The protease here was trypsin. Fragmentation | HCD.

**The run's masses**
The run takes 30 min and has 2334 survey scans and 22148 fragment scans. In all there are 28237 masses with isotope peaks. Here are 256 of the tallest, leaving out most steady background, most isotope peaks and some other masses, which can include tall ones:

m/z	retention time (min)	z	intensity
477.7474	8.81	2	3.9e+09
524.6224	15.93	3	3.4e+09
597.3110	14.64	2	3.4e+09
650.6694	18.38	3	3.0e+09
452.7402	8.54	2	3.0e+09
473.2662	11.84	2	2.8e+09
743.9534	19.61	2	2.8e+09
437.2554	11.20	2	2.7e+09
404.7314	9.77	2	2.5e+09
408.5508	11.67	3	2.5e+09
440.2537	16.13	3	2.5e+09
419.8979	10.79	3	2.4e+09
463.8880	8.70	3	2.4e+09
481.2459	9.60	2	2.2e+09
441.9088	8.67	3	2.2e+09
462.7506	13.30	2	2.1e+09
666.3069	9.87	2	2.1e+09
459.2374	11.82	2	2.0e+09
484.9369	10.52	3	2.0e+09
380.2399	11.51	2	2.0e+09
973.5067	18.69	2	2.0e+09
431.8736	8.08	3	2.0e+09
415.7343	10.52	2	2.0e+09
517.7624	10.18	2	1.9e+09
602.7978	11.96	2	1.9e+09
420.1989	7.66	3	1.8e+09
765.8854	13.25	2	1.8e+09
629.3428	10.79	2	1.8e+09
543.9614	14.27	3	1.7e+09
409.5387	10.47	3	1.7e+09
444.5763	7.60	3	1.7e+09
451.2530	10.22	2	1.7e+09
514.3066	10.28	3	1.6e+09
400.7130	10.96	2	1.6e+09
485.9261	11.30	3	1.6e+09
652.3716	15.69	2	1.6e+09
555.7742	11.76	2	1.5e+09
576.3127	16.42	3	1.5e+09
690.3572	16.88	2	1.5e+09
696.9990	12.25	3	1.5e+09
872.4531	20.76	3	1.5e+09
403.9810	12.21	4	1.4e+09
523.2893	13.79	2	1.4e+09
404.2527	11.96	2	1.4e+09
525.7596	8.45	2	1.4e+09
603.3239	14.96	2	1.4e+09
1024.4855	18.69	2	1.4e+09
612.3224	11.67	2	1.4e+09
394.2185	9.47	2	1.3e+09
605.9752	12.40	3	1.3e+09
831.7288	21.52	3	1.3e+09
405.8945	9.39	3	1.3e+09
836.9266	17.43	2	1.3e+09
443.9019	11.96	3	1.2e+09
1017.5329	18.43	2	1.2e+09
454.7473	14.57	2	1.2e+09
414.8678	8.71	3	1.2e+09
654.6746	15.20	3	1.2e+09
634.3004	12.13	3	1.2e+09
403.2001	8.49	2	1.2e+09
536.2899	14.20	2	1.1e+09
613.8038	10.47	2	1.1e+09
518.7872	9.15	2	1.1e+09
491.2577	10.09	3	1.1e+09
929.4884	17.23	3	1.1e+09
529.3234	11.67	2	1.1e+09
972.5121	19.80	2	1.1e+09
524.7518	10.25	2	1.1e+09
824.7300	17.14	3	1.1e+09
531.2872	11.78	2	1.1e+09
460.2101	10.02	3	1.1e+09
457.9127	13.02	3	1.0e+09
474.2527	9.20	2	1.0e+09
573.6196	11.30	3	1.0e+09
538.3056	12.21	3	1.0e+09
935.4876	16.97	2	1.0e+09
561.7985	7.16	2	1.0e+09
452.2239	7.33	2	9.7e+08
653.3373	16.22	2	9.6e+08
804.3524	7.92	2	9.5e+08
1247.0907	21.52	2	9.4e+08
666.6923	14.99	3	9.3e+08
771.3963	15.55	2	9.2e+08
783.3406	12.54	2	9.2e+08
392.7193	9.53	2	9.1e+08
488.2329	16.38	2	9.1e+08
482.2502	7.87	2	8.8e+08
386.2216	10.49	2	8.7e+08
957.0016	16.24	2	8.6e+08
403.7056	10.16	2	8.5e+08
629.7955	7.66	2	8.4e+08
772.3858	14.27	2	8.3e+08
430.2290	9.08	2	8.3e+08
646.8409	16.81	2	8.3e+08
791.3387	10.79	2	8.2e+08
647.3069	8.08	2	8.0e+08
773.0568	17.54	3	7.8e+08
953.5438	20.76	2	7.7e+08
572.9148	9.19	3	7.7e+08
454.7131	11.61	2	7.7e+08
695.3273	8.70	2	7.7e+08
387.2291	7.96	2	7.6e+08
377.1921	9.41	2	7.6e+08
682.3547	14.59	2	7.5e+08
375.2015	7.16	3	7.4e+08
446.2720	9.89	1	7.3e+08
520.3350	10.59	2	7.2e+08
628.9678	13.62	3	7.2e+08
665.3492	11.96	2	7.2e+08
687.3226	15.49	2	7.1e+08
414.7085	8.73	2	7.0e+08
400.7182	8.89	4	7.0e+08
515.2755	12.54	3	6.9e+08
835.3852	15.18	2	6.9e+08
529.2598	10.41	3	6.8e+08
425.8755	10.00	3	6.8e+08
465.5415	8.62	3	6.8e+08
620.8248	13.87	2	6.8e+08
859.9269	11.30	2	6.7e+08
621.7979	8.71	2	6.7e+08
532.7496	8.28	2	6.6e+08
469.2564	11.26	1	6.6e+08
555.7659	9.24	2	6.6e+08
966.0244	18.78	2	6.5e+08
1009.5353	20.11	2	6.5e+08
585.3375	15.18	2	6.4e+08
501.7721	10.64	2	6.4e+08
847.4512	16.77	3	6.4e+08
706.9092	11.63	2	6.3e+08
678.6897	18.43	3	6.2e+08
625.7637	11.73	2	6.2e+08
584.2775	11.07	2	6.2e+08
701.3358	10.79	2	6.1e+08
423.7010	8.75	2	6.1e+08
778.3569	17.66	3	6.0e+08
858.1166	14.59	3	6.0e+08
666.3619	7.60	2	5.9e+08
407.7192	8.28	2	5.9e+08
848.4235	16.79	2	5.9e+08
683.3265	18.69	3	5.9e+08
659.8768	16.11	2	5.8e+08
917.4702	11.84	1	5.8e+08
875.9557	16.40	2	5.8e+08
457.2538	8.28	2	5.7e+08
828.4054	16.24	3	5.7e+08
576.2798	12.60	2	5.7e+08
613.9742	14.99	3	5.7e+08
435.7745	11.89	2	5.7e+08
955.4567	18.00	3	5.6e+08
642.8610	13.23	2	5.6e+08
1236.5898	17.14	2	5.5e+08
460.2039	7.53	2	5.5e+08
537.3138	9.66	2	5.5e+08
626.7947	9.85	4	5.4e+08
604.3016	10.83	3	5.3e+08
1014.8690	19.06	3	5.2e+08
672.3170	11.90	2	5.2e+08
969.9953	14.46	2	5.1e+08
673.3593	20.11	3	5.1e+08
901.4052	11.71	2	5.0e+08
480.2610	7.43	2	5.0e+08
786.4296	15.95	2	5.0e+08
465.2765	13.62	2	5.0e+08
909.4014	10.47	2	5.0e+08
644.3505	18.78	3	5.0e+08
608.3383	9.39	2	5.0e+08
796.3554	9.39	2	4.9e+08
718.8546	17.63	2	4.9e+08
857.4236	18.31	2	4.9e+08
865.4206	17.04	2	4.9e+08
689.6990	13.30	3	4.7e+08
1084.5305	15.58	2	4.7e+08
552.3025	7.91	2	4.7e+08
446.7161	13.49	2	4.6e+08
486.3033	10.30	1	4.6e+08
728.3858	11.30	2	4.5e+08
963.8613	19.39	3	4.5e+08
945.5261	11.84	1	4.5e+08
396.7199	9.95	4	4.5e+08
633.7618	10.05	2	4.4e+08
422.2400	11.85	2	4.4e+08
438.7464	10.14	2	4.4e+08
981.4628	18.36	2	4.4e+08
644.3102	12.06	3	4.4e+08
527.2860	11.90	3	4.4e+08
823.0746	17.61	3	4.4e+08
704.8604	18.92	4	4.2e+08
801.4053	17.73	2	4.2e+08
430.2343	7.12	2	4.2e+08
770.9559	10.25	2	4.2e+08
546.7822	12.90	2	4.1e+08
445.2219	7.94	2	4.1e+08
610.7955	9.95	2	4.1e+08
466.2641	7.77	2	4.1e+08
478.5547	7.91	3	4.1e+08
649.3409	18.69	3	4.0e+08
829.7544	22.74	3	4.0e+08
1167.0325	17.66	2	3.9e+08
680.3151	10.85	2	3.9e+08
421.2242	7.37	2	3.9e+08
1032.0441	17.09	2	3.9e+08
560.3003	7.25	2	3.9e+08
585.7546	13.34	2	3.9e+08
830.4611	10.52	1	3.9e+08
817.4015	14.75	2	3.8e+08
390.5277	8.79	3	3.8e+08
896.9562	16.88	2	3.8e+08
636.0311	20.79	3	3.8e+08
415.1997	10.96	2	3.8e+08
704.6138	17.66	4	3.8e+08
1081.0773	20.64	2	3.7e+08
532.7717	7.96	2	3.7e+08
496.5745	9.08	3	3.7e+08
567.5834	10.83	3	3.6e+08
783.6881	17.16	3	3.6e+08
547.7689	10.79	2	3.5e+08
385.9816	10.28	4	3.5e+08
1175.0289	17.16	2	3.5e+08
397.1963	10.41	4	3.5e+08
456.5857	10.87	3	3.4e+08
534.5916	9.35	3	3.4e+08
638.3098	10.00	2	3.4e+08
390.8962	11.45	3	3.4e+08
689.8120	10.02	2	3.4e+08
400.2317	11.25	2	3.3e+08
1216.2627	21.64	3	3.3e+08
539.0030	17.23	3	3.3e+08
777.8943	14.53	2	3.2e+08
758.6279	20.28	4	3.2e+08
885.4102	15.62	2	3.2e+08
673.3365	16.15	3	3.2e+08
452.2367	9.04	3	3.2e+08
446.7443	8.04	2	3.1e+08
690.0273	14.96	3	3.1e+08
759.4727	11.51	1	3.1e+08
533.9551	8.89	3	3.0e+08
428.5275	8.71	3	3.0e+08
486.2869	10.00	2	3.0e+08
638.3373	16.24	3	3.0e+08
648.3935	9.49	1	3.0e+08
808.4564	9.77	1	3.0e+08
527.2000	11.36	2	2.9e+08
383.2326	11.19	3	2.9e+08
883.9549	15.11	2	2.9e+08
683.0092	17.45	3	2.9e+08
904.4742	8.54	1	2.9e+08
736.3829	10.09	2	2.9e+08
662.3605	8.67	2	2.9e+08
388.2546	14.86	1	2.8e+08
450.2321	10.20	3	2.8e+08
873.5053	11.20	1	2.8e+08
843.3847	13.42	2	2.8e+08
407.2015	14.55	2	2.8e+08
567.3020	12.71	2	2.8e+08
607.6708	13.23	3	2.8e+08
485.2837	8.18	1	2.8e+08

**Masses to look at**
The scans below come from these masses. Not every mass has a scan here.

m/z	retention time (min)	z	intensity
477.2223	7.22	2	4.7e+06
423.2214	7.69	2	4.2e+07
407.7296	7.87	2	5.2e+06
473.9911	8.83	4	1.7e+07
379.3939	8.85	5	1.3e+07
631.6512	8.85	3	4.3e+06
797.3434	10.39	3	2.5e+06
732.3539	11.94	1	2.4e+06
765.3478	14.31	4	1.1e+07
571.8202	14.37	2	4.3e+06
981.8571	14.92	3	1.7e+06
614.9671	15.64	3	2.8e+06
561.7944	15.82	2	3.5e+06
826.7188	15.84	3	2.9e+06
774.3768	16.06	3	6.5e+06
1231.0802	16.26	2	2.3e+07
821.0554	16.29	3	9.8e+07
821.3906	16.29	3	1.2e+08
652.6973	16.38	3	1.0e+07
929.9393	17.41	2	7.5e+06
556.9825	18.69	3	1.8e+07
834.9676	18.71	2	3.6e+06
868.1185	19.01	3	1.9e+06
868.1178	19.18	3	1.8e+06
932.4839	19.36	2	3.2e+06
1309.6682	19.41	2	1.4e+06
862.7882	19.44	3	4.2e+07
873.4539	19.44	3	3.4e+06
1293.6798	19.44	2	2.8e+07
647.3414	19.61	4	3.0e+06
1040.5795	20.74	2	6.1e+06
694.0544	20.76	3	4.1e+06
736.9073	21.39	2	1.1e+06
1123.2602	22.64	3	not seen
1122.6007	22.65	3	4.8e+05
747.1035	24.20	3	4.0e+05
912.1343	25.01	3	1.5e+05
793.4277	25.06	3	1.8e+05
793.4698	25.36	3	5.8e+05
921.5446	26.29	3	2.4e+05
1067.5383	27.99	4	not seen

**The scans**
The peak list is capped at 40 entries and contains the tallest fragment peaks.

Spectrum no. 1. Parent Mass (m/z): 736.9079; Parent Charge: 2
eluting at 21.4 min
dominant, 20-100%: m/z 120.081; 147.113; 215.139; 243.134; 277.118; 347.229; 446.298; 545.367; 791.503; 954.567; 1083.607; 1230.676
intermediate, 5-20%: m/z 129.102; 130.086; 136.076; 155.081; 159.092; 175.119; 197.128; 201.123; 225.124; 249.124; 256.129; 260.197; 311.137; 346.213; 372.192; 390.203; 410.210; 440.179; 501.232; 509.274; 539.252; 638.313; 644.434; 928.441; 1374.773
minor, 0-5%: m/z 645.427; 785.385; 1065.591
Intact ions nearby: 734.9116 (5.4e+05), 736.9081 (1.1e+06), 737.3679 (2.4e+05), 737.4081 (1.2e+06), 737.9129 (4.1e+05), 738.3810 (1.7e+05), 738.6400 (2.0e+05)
Leading candidate: ELFEYFVVVSLK
Reliability: 99%
Lower-ranked matches: n/a
Annotation:
immonium F 120.081
a2 215.139
y8 954.567
internal FE 277.118
b2 243.134
y7 791.503
y9 1083.607
y1 147.113
y3 347.229
y4 446.298
y5 545.367
y10 1230.676
y6 644.434
y1-H2O 129.102
immonium Y 136.076
internal FE-CO 249.124
b3-H2O 372.192
internal FEY 440.179
b2-H2O 225.124
y1-NH3 130.086
y2 260.197
internal YFV 410.210
internal SL 201.123
b4-H2O 501.232
b3 390.203
internal YF 311.137
internal FVV 346.213
internal YFVV 509.274
internal EYFV 539.252
b7 928.441
y9-H2O 1065.591

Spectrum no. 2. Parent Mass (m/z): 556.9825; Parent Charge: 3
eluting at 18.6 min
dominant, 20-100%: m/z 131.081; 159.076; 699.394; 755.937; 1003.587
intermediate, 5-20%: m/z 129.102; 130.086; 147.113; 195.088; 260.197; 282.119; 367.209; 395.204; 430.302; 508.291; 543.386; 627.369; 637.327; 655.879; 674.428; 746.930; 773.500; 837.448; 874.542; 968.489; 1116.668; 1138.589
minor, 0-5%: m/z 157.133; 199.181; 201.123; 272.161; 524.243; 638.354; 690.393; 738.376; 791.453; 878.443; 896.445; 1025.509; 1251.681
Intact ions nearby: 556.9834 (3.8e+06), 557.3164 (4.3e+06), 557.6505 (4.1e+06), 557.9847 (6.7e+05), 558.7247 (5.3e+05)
Leading candidate: SALSGHLETVMLGLLK
Reliability: 99%
Lower-ranked matches: n/a
Annotation:
a2 131.081
b2 159.076
y14++ 755.937
y13++ 699.394
y9 1003.587
y10 1116.668
y6 674.428
y1 147.113
internal SGH 282.119
internal LSGH 395.204
y2 260.197
y4 430.302
y11++ 627.369
y8 874.542
y5 543.386
y1-H2O 129.102
y1-NH3 130.086
internal GH 195.088
y12++ 655.879
y7 773.500
y14-H2O++ 746.930
y15++ 791.453
b9 896.445
b9-H2O 878.443
b3 272.161
internal LS 201.123
y13-H2O++ 690.393

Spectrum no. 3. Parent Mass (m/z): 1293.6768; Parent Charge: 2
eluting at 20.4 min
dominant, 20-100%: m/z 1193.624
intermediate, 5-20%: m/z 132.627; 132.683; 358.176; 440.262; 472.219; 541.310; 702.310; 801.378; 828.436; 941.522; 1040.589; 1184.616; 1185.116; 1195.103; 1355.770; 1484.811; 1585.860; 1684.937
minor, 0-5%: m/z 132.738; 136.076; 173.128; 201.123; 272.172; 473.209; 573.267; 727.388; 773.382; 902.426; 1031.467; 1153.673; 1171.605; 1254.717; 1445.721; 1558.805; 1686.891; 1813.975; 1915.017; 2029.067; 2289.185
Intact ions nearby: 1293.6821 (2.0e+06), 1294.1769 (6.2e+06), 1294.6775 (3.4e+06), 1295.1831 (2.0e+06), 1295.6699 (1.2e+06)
Leading candidate: SIPPYNTEVTETTIVITWTPAPR
Reliability: 99%
Lower-ranked matches: n/a
Annotation:
y21++ 1193.624
y14 1585.860
y21-NH3++ 1185.116
y7 828.436
y9 1040.589
y15 1684.937
y12 1355.770
y4 440.262
internal PPYNTE 702.310
y21-H2O++ 1184.616
y8 941.522
y13 1484.811
internal PPYN 472.219
y5 541.310
internal PPY 358.176
y11 1254.717
y16 1813.975
y17 1915.017
a2 173.128
y6 727.388
internal PPYNT 573.267
y10 1153.673
immonium Y 136.076
b8 902.426
b2 201.123
y18 2029.067
b7 773.382
y20 2289.185
y2 272.172

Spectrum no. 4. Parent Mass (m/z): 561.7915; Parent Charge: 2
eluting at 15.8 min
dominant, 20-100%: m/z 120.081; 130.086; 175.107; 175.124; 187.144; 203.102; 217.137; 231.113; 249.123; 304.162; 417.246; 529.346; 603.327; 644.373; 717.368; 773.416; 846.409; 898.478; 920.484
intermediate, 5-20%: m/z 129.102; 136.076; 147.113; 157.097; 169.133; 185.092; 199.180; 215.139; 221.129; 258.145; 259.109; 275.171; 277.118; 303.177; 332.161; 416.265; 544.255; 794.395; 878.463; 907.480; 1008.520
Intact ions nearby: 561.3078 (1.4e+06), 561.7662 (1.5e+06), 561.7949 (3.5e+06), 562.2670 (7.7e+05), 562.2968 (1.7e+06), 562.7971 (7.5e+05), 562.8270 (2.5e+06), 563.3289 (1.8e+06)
Leading candidate: TTFEDLIQR
Reliability: 98%
Lower-ranked matches: n/a
Annotation:
immonium F 120.081
y7 920.484
y6 773.416
internal TF 249.123
y5 644.373
internal TF-H2O 231.113
y4 529.346
a2 175.107
b2 203.102
internal FE 277.118
b2-H2O 185.092
y3 416.265
internal FE-H2O 259.109
internal TF-CO 221.129
y2 303.177
b3-H2O 332.161

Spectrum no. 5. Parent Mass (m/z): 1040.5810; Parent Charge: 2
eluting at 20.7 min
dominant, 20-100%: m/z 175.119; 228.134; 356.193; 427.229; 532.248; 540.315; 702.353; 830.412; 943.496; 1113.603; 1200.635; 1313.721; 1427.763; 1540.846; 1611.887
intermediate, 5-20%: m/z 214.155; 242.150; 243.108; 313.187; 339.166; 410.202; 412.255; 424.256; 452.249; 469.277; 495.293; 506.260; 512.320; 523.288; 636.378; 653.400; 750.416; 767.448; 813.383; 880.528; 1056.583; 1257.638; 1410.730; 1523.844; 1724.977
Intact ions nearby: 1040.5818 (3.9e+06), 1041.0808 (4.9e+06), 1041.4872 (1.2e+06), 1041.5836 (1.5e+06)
Leading candidate: LNQLAINLSGIIQGINQDR
Reliability: 99%
Lower-ranked matches: n/a
Annotation:
y13 1427.763
y11 1200.635
b3 356.193
y14 1540.846
y10 1113.603
y15 1611.887
y8 943.496
y12 1313.721
y6 702.353
y7 830.412
b5 540.315
y4 532.248
y1 175.119
internal NQLA 427.229
b2 228.134
internal NQ 243.108
b5-NH3 523.288
b4 469.277
y16 1724.977
b3-NH3 339.166
b6 653.400
y13-NH3 1410.730
b6-NH3 636.378
internal QL 242.150
internal QLA 313.187
internal LAIN 412.255
b7-NH3 750.416
y9 1056.583
b8 880.528
y7-NH3 813.383
a5 512.320
internal QL-CO 214.155
b7 767.448
b4-NH3 452.249

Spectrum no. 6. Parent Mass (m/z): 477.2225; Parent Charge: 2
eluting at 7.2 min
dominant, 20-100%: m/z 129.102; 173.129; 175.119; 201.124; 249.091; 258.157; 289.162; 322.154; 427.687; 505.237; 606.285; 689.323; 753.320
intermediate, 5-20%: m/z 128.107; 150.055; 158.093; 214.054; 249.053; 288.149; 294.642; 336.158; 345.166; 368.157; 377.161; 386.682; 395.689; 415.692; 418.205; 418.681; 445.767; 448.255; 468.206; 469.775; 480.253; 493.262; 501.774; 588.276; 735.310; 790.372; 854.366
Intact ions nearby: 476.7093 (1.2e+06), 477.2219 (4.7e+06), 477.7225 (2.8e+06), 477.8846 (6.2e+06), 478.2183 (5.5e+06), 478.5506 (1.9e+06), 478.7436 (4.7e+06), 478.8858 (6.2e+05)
Leading candidate: VTM(ox)TSEGGR
Reliability: 99%
Lower-ranked matches: n/a
Annotation:
y6 606.285
y1 175.119
a2 173.129
y7-CH4SO 689.323
y7 753.320
y5 505.237
y3 289.162
internal TM(ox) 249.091
b2 201.124
y8++ 427.687
y7-H2O++ 368.157
y8-H2O++ 418.681
y6-H2O 588.276
y4 418.205
y8 854.366
y8-CH4SO 790.372
y7++ 377.161
y8-CH4SO++ 395.689
y7-H2O 735.310
y1-NH3 158.093
y6-H2O++ 294.642
y7-CH4SO++ 345.166

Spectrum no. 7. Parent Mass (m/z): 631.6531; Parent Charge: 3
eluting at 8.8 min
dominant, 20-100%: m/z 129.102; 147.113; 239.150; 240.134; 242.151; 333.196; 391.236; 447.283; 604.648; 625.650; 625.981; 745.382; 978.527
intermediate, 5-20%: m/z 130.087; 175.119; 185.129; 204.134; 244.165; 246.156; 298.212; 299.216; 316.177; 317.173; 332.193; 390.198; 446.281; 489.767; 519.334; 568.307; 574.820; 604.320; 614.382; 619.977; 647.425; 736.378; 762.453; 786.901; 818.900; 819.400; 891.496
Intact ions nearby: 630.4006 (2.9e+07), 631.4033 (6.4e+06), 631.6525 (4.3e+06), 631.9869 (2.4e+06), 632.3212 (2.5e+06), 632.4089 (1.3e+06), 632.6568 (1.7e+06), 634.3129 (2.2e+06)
Leading candidate: QKM(ox)PEDGLSEDKKPFK
Reliability: 99%
Lower-ranked matches: n/a
Annotation:
y1-H2O 129.102
y13++ 745.382
parent-NH3+++ 625.981
y3 391.236
b2-NH3 240.134
y1 147.113
y8 978.527
parent-H2O+++ 625.650
b2-H2O 239.150
y8++ 489.767
y1-NH3 130.087
y14++ isotope 819.400
y13-H2O++ 736.378
y14-CH4SO++ 786.901
y14++ 818.900
y6 762.453
y5 647.425
y10++ 574.820
y7 891.496
y4 519.334

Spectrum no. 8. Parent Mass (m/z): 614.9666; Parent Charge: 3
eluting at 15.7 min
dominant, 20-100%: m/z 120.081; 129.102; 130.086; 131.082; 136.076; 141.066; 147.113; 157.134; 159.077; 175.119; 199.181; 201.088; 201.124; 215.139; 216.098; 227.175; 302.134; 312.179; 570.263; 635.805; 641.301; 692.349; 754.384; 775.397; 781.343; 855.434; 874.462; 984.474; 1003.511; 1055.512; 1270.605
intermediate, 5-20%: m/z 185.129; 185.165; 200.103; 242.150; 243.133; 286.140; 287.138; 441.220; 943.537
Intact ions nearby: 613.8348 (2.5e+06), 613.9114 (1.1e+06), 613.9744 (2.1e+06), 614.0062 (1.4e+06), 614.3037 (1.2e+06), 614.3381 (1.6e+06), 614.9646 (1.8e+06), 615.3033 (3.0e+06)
Leading candidate: GTSDVLSQAETLAEEHR
Reliability: 99%
Lower-ranked matches: n/a
Annotation:
y5 641.301
y1 175.119
y9 1055.512
y7 855.434
a2 131.082
y8 984.474
b2 159.077
internal SDV 302.134
y6 754.384
internal SQ 216.098
y2 312.179
internal LS 201.124
y11++ 635.805
y11 1270.605
y4 570.263
internal LA-CO 157.134
y12++ 692.349
internal AE 201.088
internal TL 215.139
b2-H2O 141.066
y3 441.220
internal SQA 287.138
internal QA 200.103
internal LA 185.129

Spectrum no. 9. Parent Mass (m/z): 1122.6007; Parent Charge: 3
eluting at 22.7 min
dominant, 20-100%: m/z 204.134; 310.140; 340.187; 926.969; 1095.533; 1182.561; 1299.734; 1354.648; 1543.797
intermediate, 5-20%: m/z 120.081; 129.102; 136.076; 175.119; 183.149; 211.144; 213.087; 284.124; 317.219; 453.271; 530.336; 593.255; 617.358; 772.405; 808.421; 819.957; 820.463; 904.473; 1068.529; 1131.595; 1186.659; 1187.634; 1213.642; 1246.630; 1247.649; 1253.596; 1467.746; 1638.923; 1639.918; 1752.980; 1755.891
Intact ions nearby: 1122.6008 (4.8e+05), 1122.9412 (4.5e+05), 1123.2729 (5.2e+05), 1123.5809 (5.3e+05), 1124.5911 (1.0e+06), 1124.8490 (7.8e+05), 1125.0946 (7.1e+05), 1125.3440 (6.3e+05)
Leading candidate: VIEESIHPPAILPLEIFITASGEEYSGGVIGK
Reliability: 90%
Lower-ranked matches: n/a
Annotation:
b12 1299.734
internal PLE 340.187
y2 204.134
y12 1182.561
y11 1095.533
y14 1354.648
b15++ isotope 820.463
y13 1253.596
y3 317.219
immonium F 120.081
internal LPLE 453.271
b11 1186.659
b15++ 819.957
y1-H2O 129.102
y7 617.358
immonium Y 136.076
internal LP 211.144
b15 isotope 1639.918
b7 808.421
y15 1467.746
b15 1638.923
y6 530.336
internal LP-CO 183.149
Probably co-isolated: QSLILSTSQTTAPDAPPDPTVDQVDDTSIVVR (3+, m/z 1122.90): y1 175.119, y8 904.473, y10 1131.595, y11 1246.630, y14 1543.797

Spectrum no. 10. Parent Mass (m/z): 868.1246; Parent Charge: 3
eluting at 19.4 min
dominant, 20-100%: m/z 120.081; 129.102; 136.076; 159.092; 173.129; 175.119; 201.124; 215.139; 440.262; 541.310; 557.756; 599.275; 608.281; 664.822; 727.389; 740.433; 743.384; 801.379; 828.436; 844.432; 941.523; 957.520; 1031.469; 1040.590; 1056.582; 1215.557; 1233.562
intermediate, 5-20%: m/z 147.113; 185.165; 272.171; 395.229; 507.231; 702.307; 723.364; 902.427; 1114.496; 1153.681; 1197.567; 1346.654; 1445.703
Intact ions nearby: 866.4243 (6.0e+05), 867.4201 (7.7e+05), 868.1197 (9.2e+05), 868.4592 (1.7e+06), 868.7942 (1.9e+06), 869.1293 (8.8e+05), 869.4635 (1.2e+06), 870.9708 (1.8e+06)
Leading candidate: no reliable match

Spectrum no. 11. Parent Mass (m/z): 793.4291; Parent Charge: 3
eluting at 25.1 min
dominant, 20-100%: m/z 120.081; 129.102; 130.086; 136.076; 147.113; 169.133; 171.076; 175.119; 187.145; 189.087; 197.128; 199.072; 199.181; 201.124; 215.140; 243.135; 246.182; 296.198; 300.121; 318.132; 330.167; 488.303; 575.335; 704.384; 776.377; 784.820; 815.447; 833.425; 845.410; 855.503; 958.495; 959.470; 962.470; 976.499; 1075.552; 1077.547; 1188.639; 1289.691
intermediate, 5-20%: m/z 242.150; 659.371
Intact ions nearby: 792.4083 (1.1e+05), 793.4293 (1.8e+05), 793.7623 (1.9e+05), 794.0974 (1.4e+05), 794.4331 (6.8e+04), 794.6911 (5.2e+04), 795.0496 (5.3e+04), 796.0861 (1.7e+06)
Leading candidate: TSEPVVYSLITLLEEESEIVK
Reliability: 99%
Lower-ranked matches: n/a
Annotation:
y8 962.470
y9 1075.552
y1 147.113
y1-H2O 129.102
y7 833.425
internal PV 197.128
y10 1188.639
immonium Y 136.076
internal IT-CO 187.145
internal SL 201.124
b2-H2O 171.076
internal IT 215.140
y11 1289.691
internal LE 243.135
y2 246.182
y6 704.384
b3-H2O 300.121
internal PVV 296.198
y1-NH3 130.086
b9-H2O 958.495
b7 776.377
b8-H2O 845.410
b9 976.499
y4 488.303
y5 575.335
b2 189.087
internal PV-CO 169.133
internal SEI 330.167
b3 318.132

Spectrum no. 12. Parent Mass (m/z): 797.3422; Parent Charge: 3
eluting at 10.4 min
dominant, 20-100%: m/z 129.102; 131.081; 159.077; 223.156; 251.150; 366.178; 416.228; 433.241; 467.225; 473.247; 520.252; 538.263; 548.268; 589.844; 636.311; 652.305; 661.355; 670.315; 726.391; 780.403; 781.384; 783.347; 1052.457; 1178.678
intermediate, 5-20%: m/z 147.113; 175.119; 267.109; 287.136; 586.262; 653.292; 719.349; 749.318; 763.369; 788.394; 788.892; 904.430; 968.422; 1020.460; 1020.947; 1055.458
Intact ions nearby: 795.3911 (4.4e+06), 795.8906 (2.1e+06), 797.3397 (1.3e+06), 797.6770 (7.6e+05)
Leading candidate: SAQPSTHYMTGSSSGQM(ox)YGPGSR
Reliability: 90%
Lower-ranked matches: n/a
Annotation:
y5 473.247
y6 636.311
b2 159.077
a2 131.081
b4-H2O 366.178
y4 416.228
y7 783.347
y20++ 1052.457
y1 175.119
y10 1055.458
y7-CH4SO 719.349
b3 287.136
y9 968.422
internal PSTHY 586.262
y9-CH4SO 904.430

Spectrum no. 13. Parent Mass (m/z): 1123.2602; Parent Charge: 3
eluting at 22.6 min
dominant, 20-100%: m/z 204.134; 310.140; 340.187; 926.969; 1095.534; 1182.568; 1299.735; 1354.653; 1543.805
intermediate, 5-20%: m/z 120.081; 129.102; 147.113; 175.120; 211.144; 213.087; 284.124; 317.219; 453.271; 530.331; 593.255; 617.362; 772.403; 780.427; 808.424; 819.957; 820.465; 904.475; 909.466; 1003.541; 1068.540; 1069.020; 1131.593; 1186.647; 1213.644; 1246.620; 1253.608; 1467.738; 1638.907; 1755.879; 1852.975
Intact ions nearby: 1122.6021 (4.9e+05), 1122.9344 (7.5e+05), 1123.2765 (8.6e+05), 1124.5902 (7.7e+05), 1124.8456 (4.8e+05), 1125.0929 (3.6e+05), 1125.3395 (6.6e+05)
Leading candidate: VIEESIHPPAILPLEIFITASGEEYSGGVIGK isolated at M+2
Reliability: 90%
Lower-ranked matches: n/a
Annotation:
b12 1299.735
internal PLE 340.187
y12 1182.568
y2 204.134
y11 1095.534
y14 1354.653
y3 317.219
b15++ isotope 820.465
internal LPLE 453.271
immonium F 120.081
b15++ 819.957
y13 1253.608
b11 1186.647
y1-H2O 129.102
y8 780.427
y7 617.362
y15 1467.738
b15 1638.907
internal LP 211.144
b7 808.424
y1 147.113
y6 530.331
y9 909.466

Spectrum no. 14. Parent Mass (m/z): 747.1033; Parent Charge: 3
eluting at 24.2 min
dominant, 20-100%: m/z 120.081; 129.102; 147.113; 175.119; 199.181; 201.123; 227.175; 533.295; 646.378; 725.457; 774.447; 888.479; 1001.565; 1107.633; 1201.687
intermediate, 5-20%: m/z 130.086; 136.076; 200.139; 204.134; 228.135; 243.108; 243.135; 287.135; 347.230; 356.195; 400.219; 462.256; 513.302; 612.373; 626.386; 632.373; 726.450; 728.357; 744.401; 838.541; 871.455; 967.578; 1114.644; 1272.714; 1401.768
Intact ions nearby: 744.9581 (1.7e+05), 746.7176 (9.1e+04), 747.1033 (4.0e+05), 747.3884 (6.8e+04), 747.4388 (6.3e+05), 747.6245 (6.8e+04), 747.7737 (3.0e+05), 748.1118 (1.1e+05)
Leading candidate: LLSAQIVLEASLINQIADSLK
Reliability: 99%
Lower-ranked matches: n/a
Annotation:
y8 888.479
y9 1001.565
a2 199.181
y5 533.295
b7 725.457
b2 227.175
y1-H2O 129.102
y1 147.113
y6 646.378
internal LS 201.123
b11-H2O 1107.633
y11 1201.687
y7 774.447
b8 838.541
b6 626.386
internal IN 228.135
y4 462.256
b5 513.302
y8-NH3 871.455
y10 1114.644
internal NQ 243.108
internal LSAQ 400.219
y13 1401.768
b9 967.578
internal LE 243.135
y3 347.230
internal INQ 356.195
y1-NH3 130.086
internal IN-CO 200.139
internal SAQ 287.135
y12 1272.714

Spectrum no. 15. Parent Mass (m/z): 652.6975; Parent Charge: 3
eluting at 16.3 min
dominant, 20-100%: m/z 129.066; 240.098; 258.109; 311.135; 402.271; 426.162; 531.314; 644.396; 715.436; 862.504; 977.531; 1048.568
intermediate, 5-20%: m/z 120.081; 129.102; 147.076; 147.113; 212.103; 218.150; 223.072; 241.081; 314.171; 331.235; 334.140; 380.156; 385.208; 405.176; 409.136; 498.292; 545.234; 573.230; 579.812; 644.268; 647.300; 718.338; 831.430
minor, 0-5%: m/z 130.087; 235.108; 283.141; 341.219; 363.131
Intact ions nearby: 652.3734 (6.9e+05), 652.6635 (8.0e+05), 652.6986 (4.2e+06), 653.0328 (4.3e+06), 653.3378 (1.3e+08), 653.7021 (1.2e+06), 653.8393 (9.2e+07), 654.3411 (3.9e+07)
Leading candidate: LPETLADSPALLHLGSPPK
Reliability: 55%
Lower-ranked matches: n/a
Annotation:
y1 147.113
y1-H2O 129.102
y3 341.219
y1-NH3 130.087
Probably co-isolated: EQADFAIEALAK (2+, m/z 653.34): y2 218.150, b2 258.109, y3 331.235, y4 402.271, y5 531.314, y6 644.396, y7 715.436, y8 862.504, y9 977.531, y10 1048.568

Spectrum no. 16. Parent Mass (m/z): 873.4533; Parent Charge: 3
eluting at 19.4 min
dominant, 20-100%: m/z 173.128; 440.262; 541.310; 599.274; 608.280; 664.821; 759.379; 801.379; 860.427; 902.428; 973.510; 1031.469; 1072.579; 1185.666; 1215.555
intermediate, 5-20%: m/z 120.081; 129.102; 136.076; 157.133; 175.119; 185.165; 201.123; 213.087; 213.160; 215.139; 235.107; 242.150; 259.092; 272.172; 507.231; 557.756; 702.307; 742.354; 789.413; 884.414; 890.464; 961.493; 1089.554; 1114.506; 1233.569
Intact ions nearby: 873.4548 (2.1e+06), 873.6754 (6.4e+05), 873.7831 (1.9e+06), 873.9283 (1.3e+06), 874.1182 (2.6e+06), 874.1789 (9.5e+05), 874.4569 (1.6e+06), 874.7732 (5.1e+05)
Against scan 3, this peptide measures about 32.00 Da heavier. Shared peaks include scan 3's b2, b8, y2, y4 and y5. Shifted by that mass: that scan's y6 to 759.379, y7 to 860.427, y8 to 973.510, y9 to 1072.579, y10 to 1185.666.
Leading candidate: SIPPYNTEVTETTIVITW(diox)TPAPR
Reliability: 90%
Lower-ranked matches: n/a
Annotation:
y8 973.510
y7 860.427
y9 1072.579
y6 759.379
y4 440.262
a2 173.128
y5 541.310
y10 1185.666
b8 902.428
b2 201.123
y6-NH3 742.354
y2 272.172
immonium Y 136.076
internal IV-CO 185.165
y1 175.119
internal TI 215.139
b8-H2O 884.414
internal PPYNTE 702.307
internal IV 213.160

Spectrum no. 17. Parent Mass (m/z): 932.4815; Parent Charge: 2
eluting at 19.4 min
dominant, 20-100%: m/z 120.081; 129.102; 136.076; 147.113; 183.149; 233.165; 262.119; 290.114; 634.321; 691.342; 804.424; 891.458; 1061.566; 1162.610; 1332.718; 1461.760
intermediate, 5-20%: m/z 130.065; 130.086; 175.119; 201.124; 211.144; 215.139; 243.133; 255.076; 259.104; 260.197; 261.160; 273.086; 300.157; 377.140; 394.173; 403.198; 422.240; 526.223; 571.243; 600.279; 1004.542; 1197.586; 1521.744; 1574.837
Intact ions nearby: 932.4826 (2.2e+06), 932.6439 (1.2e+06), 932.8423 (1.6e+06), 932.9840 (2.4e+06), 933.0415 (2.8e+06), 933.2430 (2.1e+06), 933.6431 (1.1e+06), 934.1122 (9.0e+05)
Leading candidate: SW(ox)IEGLTGLSIGPDFQK
Reliability: 75%
Lower-ranked matches: n/a
Annotation:
immonium F 120.081
b2 290.114
y6 691.342
y11 1162.610
y8 891.458
y10 1061.566
y13 1332.718
y1-H2O 129.102
y14 1461.760
y1 147.113
y5 634.321
y7 804.424
a2 262.119
y1-NH3 130.086
b3 403.198
internal LT 215.139
y15 1574.837
internal IE 243.133
internal IEG 300.157
internal LS 201.124
y9 1004.542
y3 422.240

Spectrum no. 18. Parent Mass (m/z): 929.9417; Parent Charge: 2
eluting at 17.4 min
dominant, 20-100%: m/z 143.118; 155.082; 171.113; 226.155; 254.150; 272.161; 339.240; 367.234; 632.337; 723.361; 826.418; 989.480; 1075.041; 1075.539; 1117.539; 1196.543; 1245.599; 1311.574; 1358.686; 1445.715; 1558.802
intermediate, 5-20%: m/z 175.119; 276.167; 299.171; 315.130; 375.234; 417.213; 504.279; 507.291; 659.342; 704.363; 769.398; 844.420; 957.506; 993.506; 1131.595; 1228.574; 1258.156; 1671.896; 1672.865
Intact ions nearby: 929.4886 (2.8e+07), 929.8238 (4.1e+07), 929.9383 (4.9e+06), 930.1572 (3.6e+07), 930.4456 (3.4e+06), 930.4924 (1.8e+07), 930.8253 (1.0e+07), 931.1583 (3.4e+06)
Leading candidate: YGLTLDPETDSEYLSR
Reliability: 90%
Lower-ranked matches: n/a
Annotation:
y10 1196.543
y11 1311.574
y1 175.119
b4-H2O 417.213
y3 375.234
Probably co-isolated: GLTPGVIYEGQLISIQQYGHQEVTR (3+, m/z 929.49): b2 171.113, b3 272.161, y2 276.167, y4 504.279, y5 632.337, y6 769.398, y7 826.418, y8 989.480, y9 1117.539, y10 1245.599, y11 1358.686, y12 1445.715, y13 1558.802

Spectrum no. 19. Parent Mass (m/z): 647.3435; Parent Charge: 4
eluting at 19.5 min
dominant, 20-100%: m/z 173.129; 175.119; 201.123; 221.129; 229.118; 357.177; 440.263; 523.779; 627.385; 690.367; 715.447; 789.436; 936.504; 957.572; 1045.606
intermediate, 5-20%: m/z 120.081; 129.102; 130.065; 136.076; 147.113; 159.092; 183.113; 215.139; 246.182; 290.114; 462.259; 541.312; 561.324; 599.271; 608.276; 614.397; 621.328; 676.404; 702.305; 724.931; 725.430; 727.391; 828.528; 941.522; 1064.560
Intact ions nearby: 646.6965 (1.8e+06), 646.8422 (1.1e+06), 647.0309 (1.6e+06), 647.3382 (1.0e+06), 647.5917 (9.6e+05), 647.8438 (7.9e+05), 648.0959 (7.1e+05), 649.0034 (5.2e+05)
The same neutral mass as scan 3, in a different charge state. Recurring here: scan 3's b2, y4, y5, y6 and y8.
Leading candidate: SIPPYNTEVTETTIVITWTPAPR
Reliability: 90%
Lower-ranked matches: n/a
Annotation:
b2 201.123
a2 173.129
y4 440.263
y1 175.119
y6 727.391
immonium W 159.092
y5 541.312
b2-H2O 183.113
y8-H2O++ 462.259
y8 941.522
immonium Y 136.076
Probably co-isolated: DLQFVEVTDVK (2+, m/z 646.84): y1 147.113, b2 229.118, y2 246.182, b3 357.177, y5 561.324, y6 690.367, y7 789.436, y8 936.504, y9 1064.560

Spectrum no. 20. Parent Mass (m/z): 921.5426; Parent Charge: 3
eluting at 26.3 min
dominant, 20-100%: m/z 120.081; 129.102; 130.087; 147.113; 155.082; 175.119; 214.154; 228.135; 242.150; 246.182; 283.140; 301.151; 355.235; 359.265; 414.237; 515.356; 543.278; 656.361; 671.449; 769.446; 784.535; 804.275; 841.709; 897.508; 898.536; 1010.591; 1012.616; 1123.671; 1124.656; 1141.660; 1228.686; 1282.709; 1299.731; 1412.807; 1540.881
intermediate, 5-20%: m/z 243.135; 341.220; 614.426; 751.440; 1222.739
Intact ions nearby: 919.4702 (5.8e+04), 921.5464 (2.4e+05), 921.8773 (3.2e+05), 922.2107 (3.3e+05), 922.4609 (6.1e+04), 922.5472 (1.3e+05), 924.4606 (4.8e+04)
Leading candidate: ATQIELLQLLVQIASENNLGVGVIVK
Reliability: 99%
Lower-ranked matches: n/a
Annotation:
y13 1299.731
y12 1228.686
y7 671.449
b9 1010.591
y10 1012.616
y1 147.113
y5 515.356
b8 897.508
b3 301.151
internal VQ 228.135
y3 359.265
internal QI 242.150
b6 656.361
b3-H2O 283.140
y2 246.182
y14 1412.807
b10 1123.671
b7 769.446
y1-H2O 129.102
internal LLQ 355.235
b5 543.278
b2-H2O 155.082
internal QI-CO 214.154
y8 784.535
y1-NH3 130.087
y11 1141.660
y15 1540.881
y13-NH3 1282.709
b4 414.237
internal LVQ 341.220
b11 1222.739
internal IE 243.135
y6 614.426
b7-H2O 751.440

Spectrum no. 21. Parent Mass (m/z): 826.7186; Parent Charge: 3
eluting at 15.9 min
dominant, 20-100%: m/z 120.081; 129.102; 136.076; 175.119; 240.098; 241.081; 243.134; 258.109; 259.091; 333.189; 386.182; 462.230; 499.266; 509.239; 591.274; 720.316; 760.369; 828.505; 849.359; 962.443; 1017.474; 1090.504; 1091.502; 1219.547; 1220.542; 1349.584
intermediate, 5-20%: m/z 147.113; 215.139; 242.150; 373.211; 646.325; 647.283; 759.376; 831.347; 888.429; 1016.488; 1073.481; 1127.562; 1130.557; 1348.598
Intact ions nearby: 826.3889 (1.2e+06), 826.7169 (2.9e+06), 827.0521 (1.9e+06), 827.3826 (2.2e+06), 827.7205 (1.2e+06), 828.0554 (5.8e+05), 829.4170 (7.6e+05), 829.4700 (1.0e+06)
Leading candidate: KM(ox)QQN(deam)IQELEEQLEEEESAR
Reliability: 60%
Lower-ranked matches: KM(ox)QQ(deam)NIQELEEQLEEEESAR (prob. 20%); KM(ox)Q(deam)QNIQELEEQLEEEESAR (prob. 15%)
Annotation under the best match:
y7 849.359
y8 962.443
y6 720.316
b3-H2O 386.182
y1 175.119
y5 591.274
b8 1017.474
internal QE 258.109
internal EL 243.134
y10 isotope 1220.542
y10 1219.547
b6 760.369
y9 isotope 1091.502
internal EE-H2O 241.081
y3 333.189
y9 1090.504
y4 462.230
b8++ 509.239
internal QE-H2O 240.098
internal EE 259.091
internal EL-CO 215.139
internal IQ 242.150
b7 888.429
y11 1348.598
y7-H2O 831.347
b9 1130.557
b5 647.283
b17++ 1073.481

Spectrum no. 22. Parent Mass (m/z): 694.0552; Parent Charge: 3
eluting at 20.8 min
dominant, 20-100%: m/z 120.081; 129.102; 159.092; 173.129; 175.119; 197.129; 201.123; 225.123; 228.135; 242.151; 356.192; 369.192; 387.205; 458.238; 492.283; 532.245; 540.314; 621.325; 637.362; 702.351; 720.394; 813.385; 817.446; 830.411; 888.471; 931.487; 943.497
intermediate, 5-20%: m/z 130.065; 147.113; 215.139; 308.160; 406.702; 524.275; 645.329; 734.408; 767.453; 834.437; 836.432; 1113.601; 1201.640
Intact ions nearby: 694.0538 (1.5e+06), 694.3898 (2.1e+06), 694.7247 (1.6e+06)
The same neutral mass as scan 5, in a different charge state and at about the same time. The peaks in common include that scan's b3, b5, y1, y4, y6, y7, y8 and y10.
Leading candidate: LNQLAINLSGIIQGINQDR
Reliability: 99%
Lower-ranked matches: n/a
Annotation:
y6 702.351
y7 830.411
y8 943.497
y1 175.119
b2 228.135
y4 532.245
b3 356.192
y7-NH3 813.385
b5 540.314
y10 1113.601
y7-H2O++ 406.702
y5 645.329

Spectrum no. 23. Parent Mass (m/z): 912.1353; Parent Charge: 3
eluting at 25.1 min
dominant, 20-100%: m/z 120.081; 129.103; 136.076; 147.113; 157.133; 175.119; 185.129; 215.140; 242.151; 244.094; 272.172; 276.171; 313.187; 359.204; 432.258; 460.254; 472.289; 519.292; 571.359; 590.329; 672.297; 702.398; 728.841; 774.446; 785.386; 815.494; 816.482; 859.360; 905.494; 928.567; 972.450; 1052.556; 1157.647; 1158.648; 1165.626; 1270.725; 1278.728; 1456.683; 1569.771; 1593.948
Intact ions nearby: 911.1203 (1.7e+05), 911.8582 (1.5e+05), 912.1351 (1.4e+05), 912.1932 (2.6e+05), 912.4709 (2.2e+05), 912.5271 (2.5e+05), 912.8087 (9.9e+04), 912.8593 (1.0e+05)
Leading candidate: HGGTVDEYLQDQLIIFMALASGISR
Reliability: 99%
Lower-ranked matches: n/a
Annotation:
b13++ 728.841
immonium Y 136.076
y10 1052.556
y6 590.329
immonium F 120.081
y11 1165.626
y1 175.119
y5 519.292
b12++ 672.297
y4 432.258
internal LQ 242.151
y9 905.494
b14++ 785.386
b8 859.360
y8 774.446
b9 972.450
y12 1278.728
b13 1456.683
b14 1569.771
internal QD 244.094
Probably co-isolated: AIQFYLEFKPLLLNDLLMVLSPR (3+, m/z 911.86): b2 185.129, y2 272.172, b3 313.187, y3 359.204, b4 460.254, y4 472.289, y5 571.359, y6 702.398, y8 928.567, y11 1270.725, y14 1593.948

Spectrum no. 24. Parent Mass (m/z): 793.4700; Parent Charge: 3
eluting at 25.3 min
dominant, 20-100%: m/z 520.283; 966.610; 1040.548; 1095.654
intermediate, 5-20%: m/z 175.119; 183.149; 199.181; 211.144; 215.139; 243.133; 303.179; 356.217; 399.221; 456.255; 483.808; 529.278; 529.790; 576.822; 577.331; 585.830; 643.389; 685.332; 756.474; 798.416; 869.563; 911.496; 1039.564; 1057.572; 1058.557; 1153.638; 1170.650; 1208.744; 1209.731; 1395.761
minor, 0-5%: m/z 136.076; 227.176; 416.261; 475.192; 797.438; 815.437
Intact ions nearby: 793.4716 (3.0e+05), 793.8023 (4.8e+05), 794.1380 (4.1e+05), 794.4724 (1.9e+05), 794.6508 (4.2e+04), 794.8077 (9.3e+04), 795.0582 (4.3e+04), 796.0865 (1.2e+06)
Leading candidate: QPEHPLILELLEPLLNIIQR
Reliability: 99%
Lower-ranked matches: n/a
Annotation:
y8 966.610
b9-H2O++ 520.283
y9 1095.654
b9-NH3 1040.548
b7-NH3 798.416
y5 643.389
y6 756.474
y8++ 483.808
b10-NH3 1153.638
y1 175.119
b9 1057.572
internal PL-CO 183.149
internal LE 243.133
b8-NH3 911.496
internal PL 211.144
y7 869.563
b10-H2O++ 576.822
y10 1208.744
b9-H2O 1039.564
b10 1170.650
internal ILE 356.217
b7-H2O++ 399.221
b6-NH3 685.332
y2 303.179
b10++ 585.830
b8-NH3++ 456.255
internal LE-CO 215.139
b12-NH3 1395.761
internal LI-CO 199.181
y3 416.261
b4-NH3 475.192
b7-H2O 797.438
b7 815.437
internal LI 227.176

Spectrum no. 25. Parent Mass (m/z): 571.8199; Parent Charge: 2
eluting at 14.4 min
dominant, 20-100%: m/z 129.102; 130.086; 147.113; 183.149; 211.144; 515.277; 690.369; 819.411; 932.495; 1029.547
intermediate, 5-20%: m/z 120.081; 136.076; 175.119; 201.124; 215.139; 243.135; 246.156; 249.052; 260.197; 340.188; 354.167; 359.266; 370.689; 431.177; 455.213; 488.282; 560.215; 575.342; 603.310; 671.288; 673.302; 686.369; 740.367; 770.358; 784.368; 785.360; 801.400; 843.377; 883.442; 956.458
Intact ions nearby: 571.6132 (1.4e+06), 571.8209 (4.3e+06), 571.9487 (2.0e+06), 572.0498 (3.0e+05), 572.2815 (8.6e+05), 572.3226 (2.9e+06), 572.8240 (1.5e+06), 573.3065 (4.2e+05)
Leading candidate: LPLEDTDVIK
Reliability: 99%
Lower-ranked matches: n/a
Annotation:
y9++ 515.277
a2 183.149
y8 932.495
y7 819.411
y1-H2O 129.102
b2 211.144
y1 147.113
y1-NH3 130.086
y9 1029.547
y6 690.369
y2 260.197
internal PLEDTD 671.288
b7 784.368
y5 575.342
internal LE-CO 215.139
internal PLE 340.188
internal PLED 455.213
y3 359.266
y7-H2O 801.400
internal LE 243.135
b8 883.442
internal DTDV 431.177

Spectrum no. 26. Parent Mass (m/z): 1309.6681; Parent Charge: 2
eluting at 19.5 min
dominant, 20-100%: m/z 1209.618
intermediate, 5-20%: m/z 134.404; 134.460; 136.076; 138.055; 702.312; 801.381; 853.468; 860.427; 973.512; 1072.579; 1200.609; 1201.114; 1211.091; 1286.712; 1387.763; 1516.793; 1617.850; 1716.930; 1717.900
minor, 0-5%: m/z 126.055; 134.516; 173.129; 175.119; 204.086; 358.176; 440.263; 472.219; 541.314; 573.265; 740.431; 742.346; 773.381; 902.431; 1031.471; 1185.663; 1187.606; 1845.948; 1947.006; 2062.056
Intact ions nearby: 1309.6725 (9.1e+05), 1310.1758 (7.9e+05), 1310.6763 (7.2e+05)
Same neutral mass as scan 16, in a different charge state and at about the same time. Shared peaks include scan 16's b8, y1, y4, y5, y7, y8, y9 and y10.
Leading candidate: SIPPYNTEVTETTIVITW(diox)TPAPR
Reliability: 90%
Lower-ranked matches: n/a
Annotation:
y21++ 1209.618
y14 1617.850
y21-NH3++ 1201.114
y9 1072.579
y12 1387.763
y8 973.512
y21-H2O++ 1200.609
y7 860.427
y15 1716.930
internal PPYNTE 702.312
y13 1516.793
y11 1286.712
immonium Y 136.076
internal PPYN 472.219
y10 1185.663
internal PPY 358.176
a2 173.129
internal PPYNT 573.265
y16 1845.948
y4 440.263
y17 1947.006
y6-NH3 742.346
b8 902.431
y5 541.314
y1 175.119
b7 773.381

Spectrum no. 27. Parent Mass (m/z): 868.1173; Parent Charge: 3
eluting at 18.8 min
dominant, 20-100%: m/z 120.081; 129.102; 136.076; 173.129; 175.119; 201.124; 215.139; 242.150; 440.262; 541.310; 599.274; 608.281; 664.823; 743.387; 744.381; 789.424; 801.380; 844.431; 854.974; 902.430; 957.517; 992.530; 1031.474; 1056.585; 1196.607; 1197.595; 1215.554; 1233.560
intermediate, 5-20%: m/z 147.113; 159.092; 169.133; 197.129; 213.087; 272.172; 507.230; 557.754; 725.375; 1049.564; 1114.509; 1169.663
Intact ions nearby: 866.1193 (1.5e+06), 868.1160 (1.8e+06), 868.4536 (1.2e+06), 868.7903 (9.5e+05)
Compared with scan 19, the neutral mass is about 15.99 Da heavier. The peaks in common include scan 19's b2, y1, y4 and y5. Shifted by that mass: scan 19's y6 to 743.387, y8 to 957.517.
Leading candidate: SIPPYNTEVTETTIVITW(ox)TPAPR
Reliability: 90%
Lower-ranked matches: n/a
Annotation:
y7 844.431
y9 1056.585
y8 957.517
y4 440.262
a2 173.129
y6 743.387
y5 541.310
immonium Y 136.076
y1 175.119
b2 201.124
internal TI 215.139
b8 902.430
y6-H2O 725.375
internal TI-H2O 197.129
y10 1169.663
y2 272.172
immonium W 159.092

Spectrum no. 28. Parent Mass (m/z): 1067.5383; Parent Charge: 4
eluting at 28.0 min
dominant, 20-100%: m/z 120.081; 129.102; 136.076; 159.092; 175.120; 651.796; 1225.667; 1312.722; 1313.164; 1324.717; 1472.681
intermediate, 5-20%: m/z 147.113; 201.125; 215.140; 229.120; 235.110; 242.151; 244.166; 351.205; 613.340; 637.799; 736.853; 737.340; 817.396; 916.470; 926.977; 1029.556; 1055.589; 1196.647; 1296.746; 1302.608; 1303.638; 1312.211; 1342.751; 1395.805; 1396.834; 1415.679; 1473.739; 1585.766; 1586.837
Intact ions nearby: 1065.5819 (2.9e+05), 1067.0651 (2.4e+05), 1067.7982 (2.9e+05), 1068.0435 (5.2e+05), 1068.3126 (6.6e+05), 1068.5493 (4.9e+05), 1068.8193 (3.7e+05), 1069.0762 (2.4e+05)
Leading candidate: LDYSEFFTEDVGQLPGLTIWQIENFVPVLVEEAFHGK
Reliability: 60%
Lower-ranked matches: n/a
Annotation:
y11 1225.667
immonium F 120.081
immonium Y 136.076
y23++ isotope 1312.722
immonium W 159.092
y1-H2O 129.102
y12 1324.717
y1 147.113
y23++ 1312.211
a2 201.125
y9 1029.556
b2 229.120
y11++ 613.340
y8 916.470
internal QL 242.151
y7 817.396
internal LT 215.140

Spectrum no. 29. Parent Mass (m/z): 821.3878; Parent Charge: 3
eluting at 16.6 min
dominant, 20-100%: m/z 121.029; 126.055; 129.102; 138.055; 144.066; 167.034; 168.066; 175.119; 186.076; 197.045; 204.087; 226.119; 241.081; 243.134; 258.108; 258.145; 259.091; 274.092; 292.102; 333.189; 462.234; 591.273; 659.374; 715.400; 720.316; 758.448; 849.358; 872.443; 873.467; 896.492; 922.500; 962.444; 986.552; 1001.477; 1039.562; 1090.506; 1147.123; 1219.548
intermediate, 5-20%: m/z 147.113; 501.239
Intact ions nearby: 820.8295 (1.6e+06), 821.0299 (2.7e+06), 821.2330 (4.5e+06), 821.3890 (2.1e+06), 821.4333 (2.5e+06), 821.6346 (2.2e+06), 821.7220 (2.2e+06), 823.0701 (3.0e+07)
Leading candidate: KMQQN(deam)IQELEEQLEEEESAR
Reliability: 50%
Lower-ranked matches: KMQQNIQ(deam)ELEEQLEEEESAR (prob. 15%); KMQQ(deam)NIQELEEQLEEEESAR (prob. 15%); KMQ(deam)QNIQELEEQLEEEESAR (prob. 15%)
Annotation under the best match:
y7 849.358
y8 962.444
y6 720.316
b8 1001.477
y1 175.119
y5 591.273
y4 462.234
y9 1090.506
y10 1219.548
b7 872.443
y3 333.189
b8++ 501.239

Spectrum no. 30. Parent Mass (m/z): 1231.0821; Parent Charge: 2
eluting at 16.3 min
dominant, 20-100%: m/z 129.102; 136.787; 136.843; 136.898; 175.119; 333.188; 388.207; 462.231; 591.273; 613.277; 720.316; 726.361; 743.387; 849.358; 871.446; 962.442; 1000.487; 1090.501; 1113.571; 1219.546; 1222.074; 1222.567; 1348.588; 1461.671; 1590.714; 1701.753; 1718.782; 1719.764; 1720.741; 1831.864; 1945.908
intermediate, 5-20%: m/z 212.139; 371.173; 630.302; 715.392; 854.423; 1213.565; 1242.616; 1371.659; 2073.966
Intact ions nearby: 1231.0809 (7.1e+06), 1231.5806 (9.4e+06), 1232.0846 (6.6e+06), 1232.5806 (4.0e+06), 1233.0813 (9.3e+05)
Leading candidate: KMQQNIQELEEQLEEEESAR
Reliability: 99%
Lower-ranked matches: n/a
Annotation:
y14 1718.782
parent-NH3++ 1222.567
y11 1348.588
y13 1590.714
y12 1461.671
y10 1219.546
b6 743.387
y7 849.358
y6 720.316
y9 1090.501
y8 962.442
y14-NH3 1701.753
y15 1831.864
y1 175.119
y16 1945.908
y3 333.188
y5 591.273
b5-NH3 613.277
y4 462.231
parent-H2O++ 1222.074
b6-NH3 726.361
b8 1000.487
b7 871.446
b9 1113.571
a6 715.392
b10 1242.616
y17 2073.966
b7-NH3 854.423
b11 1371.659
b5 630.302
b3-NH3 371.173

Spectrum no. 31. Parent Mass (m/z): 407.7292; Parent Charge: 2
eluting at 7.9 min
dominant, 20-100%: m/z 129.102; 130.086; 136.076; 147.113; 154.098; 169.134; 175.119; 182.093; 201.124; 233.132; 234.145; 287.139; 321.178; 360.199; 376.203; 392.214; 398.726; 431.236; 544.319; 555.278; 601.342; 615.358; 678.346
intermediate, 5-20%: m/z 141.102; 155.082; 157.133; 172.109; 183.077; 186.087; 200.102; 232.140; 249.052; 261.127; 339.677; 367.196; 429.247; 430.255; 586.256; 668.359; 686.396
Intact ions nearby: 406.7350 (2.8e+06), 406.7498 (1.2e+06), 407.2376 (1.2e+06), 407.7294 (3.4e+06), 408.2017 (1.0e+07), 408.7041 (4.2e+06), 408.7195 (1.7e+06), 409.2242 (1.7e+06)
Leading candidate: QAALAQGR
Reliability: 99%
Lower-ranked matches: n/a
Annotation:
y4 431.236
y6 615.358
parent-H2O++ 398.726
y5 544.319
y1 175.119
y3 360.199
b2-H2O 182.093
b2 200.102
y7 686.396
a2 172.109
y2 232.140
b4-NH3 367.196
b2-NH3 183.077

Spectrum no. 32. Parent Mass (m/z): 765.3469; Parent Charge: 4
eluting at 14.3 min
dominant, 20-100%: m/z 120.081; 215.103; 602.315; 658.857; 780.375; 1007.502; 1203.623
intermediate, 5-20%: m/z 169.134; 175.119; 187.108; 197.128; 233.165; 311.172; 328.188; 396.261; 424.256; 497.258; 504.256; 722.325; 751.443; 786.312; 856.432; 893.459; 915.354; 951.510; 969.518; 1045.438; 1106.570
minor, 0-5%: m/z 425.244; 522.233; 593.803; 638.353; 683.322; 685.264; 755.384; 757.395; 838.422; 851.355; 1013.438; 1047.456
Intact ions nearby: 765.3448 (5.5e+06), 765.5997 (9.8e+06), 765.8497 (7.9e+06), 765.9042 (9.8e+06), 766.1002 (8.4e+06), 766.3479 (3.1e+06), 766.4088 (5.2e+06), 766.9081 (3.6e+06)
Leading candidate: FLSNGHVTIPGQQDKDMFQETM(diox)EAM(ox)R
Reliability: 40%
Lower-ranked matches: n/a
Annotation:
immonium F 120.081
a2 233.165
b9 969.518
b11-NH3 1106.570
b9-H2O 951.510
y6 786.312
b8 856.432
y17++ 1045.438
y1 175.119
y7 915.354
b8-H2O 838.422
y7-CH4SO 851.355
y5 685.264
y4 522.233
y17-CH4SO++ 1013.438
b7 755.384

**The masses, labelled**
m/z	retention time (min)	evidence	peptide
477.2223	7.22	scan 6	VTM(ox)TSEGGR
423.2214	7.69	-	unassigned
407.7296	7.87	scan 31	QAALAQGR
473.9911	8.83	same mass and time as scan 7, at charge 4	QKM(ox)PEDGLSEDKKPFK
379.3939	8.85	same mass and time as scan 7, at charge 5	QKM(ox)PEDGLSEDKKPFK
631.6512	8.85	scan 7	QKM(ox)PEDGLSEDKKPFK
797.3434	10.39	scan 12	SAQPSTHYMTGSSSGQM(ox)YGPGSR
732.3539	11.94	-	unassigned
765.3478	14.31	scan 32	FLSNGHVTIPGQQDKDMFQETM(diox)EAM(ox)R (only a guess)
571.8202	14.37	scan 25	LPLEDTDVIK
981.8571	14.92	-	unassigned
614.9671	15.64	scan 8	GTSDVLSQAETLAEEHR
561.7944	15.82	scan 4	TTFEDLIQR
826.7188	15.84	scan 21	KM(ox)QQN(deam)IQELEEQLEEEESAR (site uncertain)
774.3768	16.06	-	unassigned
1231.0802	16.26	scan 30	KMQQNIQELEEQLEEEESAR
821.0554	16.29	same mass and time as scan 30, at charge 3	KMQQNIQELEEQLEEEESAR
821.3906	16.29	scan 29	KMQQN(deam)IQELEEQLEEEESAR (site uncertain)
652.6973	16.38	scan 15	LPETLADSPALLHLGSPPK (uncertain)
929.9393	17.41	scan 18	YGLTLDPETDSEYLSR
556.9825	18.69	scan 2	SALSGHLETVMLGLLK
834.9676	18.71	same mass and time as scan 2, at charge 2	SALSGHLETVMLGLLK
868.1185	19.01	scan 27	SIPPYNTEVTETTIVITW(ox)TPAPR
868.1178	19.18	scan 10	unassigned
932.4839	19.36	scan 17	SW(ox)IEGLTGLSIGPDFQK (uncertain)
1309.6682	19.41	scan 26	SIPPYNTEVTETTIVITW(diox)TPAPR
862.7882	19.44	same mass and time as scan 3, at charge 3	SIPPYNTEVTETTIVITWTPAPR
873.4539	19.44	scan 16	SIPPYNTEVTETTIVITW(diox)TPAPR
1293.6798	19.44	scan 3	SIPPYNTEVTETTIVITWTPAPR
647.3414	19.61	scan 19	SIPPYNTEVTETTIVITWTPAPR
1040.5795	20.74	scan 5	LNQLAINLSGIIQGINQDR
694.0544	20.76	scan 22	LNQLAINLSGIIQGINQDR
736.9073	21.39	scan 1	ELFEYFVVVSLK
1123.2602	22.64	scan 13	VIEESIHPPAILPLEIFITASGEEYSGGVIGK isolated at M+2
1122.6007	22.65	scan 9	VIEESIHPPAILPLEIFITASGEEYSGGVIGK
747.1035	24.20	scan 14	LLSAQIVLEASLINQIADSLK
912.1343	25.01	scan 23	HGGTVDEYLQDQLIIFMALASGISR
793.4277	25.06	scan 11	TSEPVVYSLITLLEEESEIVK
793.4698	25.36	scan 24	QPEHPLILELLEPLLNIIQR
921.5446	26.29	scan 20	ATQIELLQLLVQIASENNLGVGVIVK
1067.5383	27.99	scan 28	LDYSEFFTEDVGQLPGLTIWQIENFVPVLVEEAFHGK (uncertain)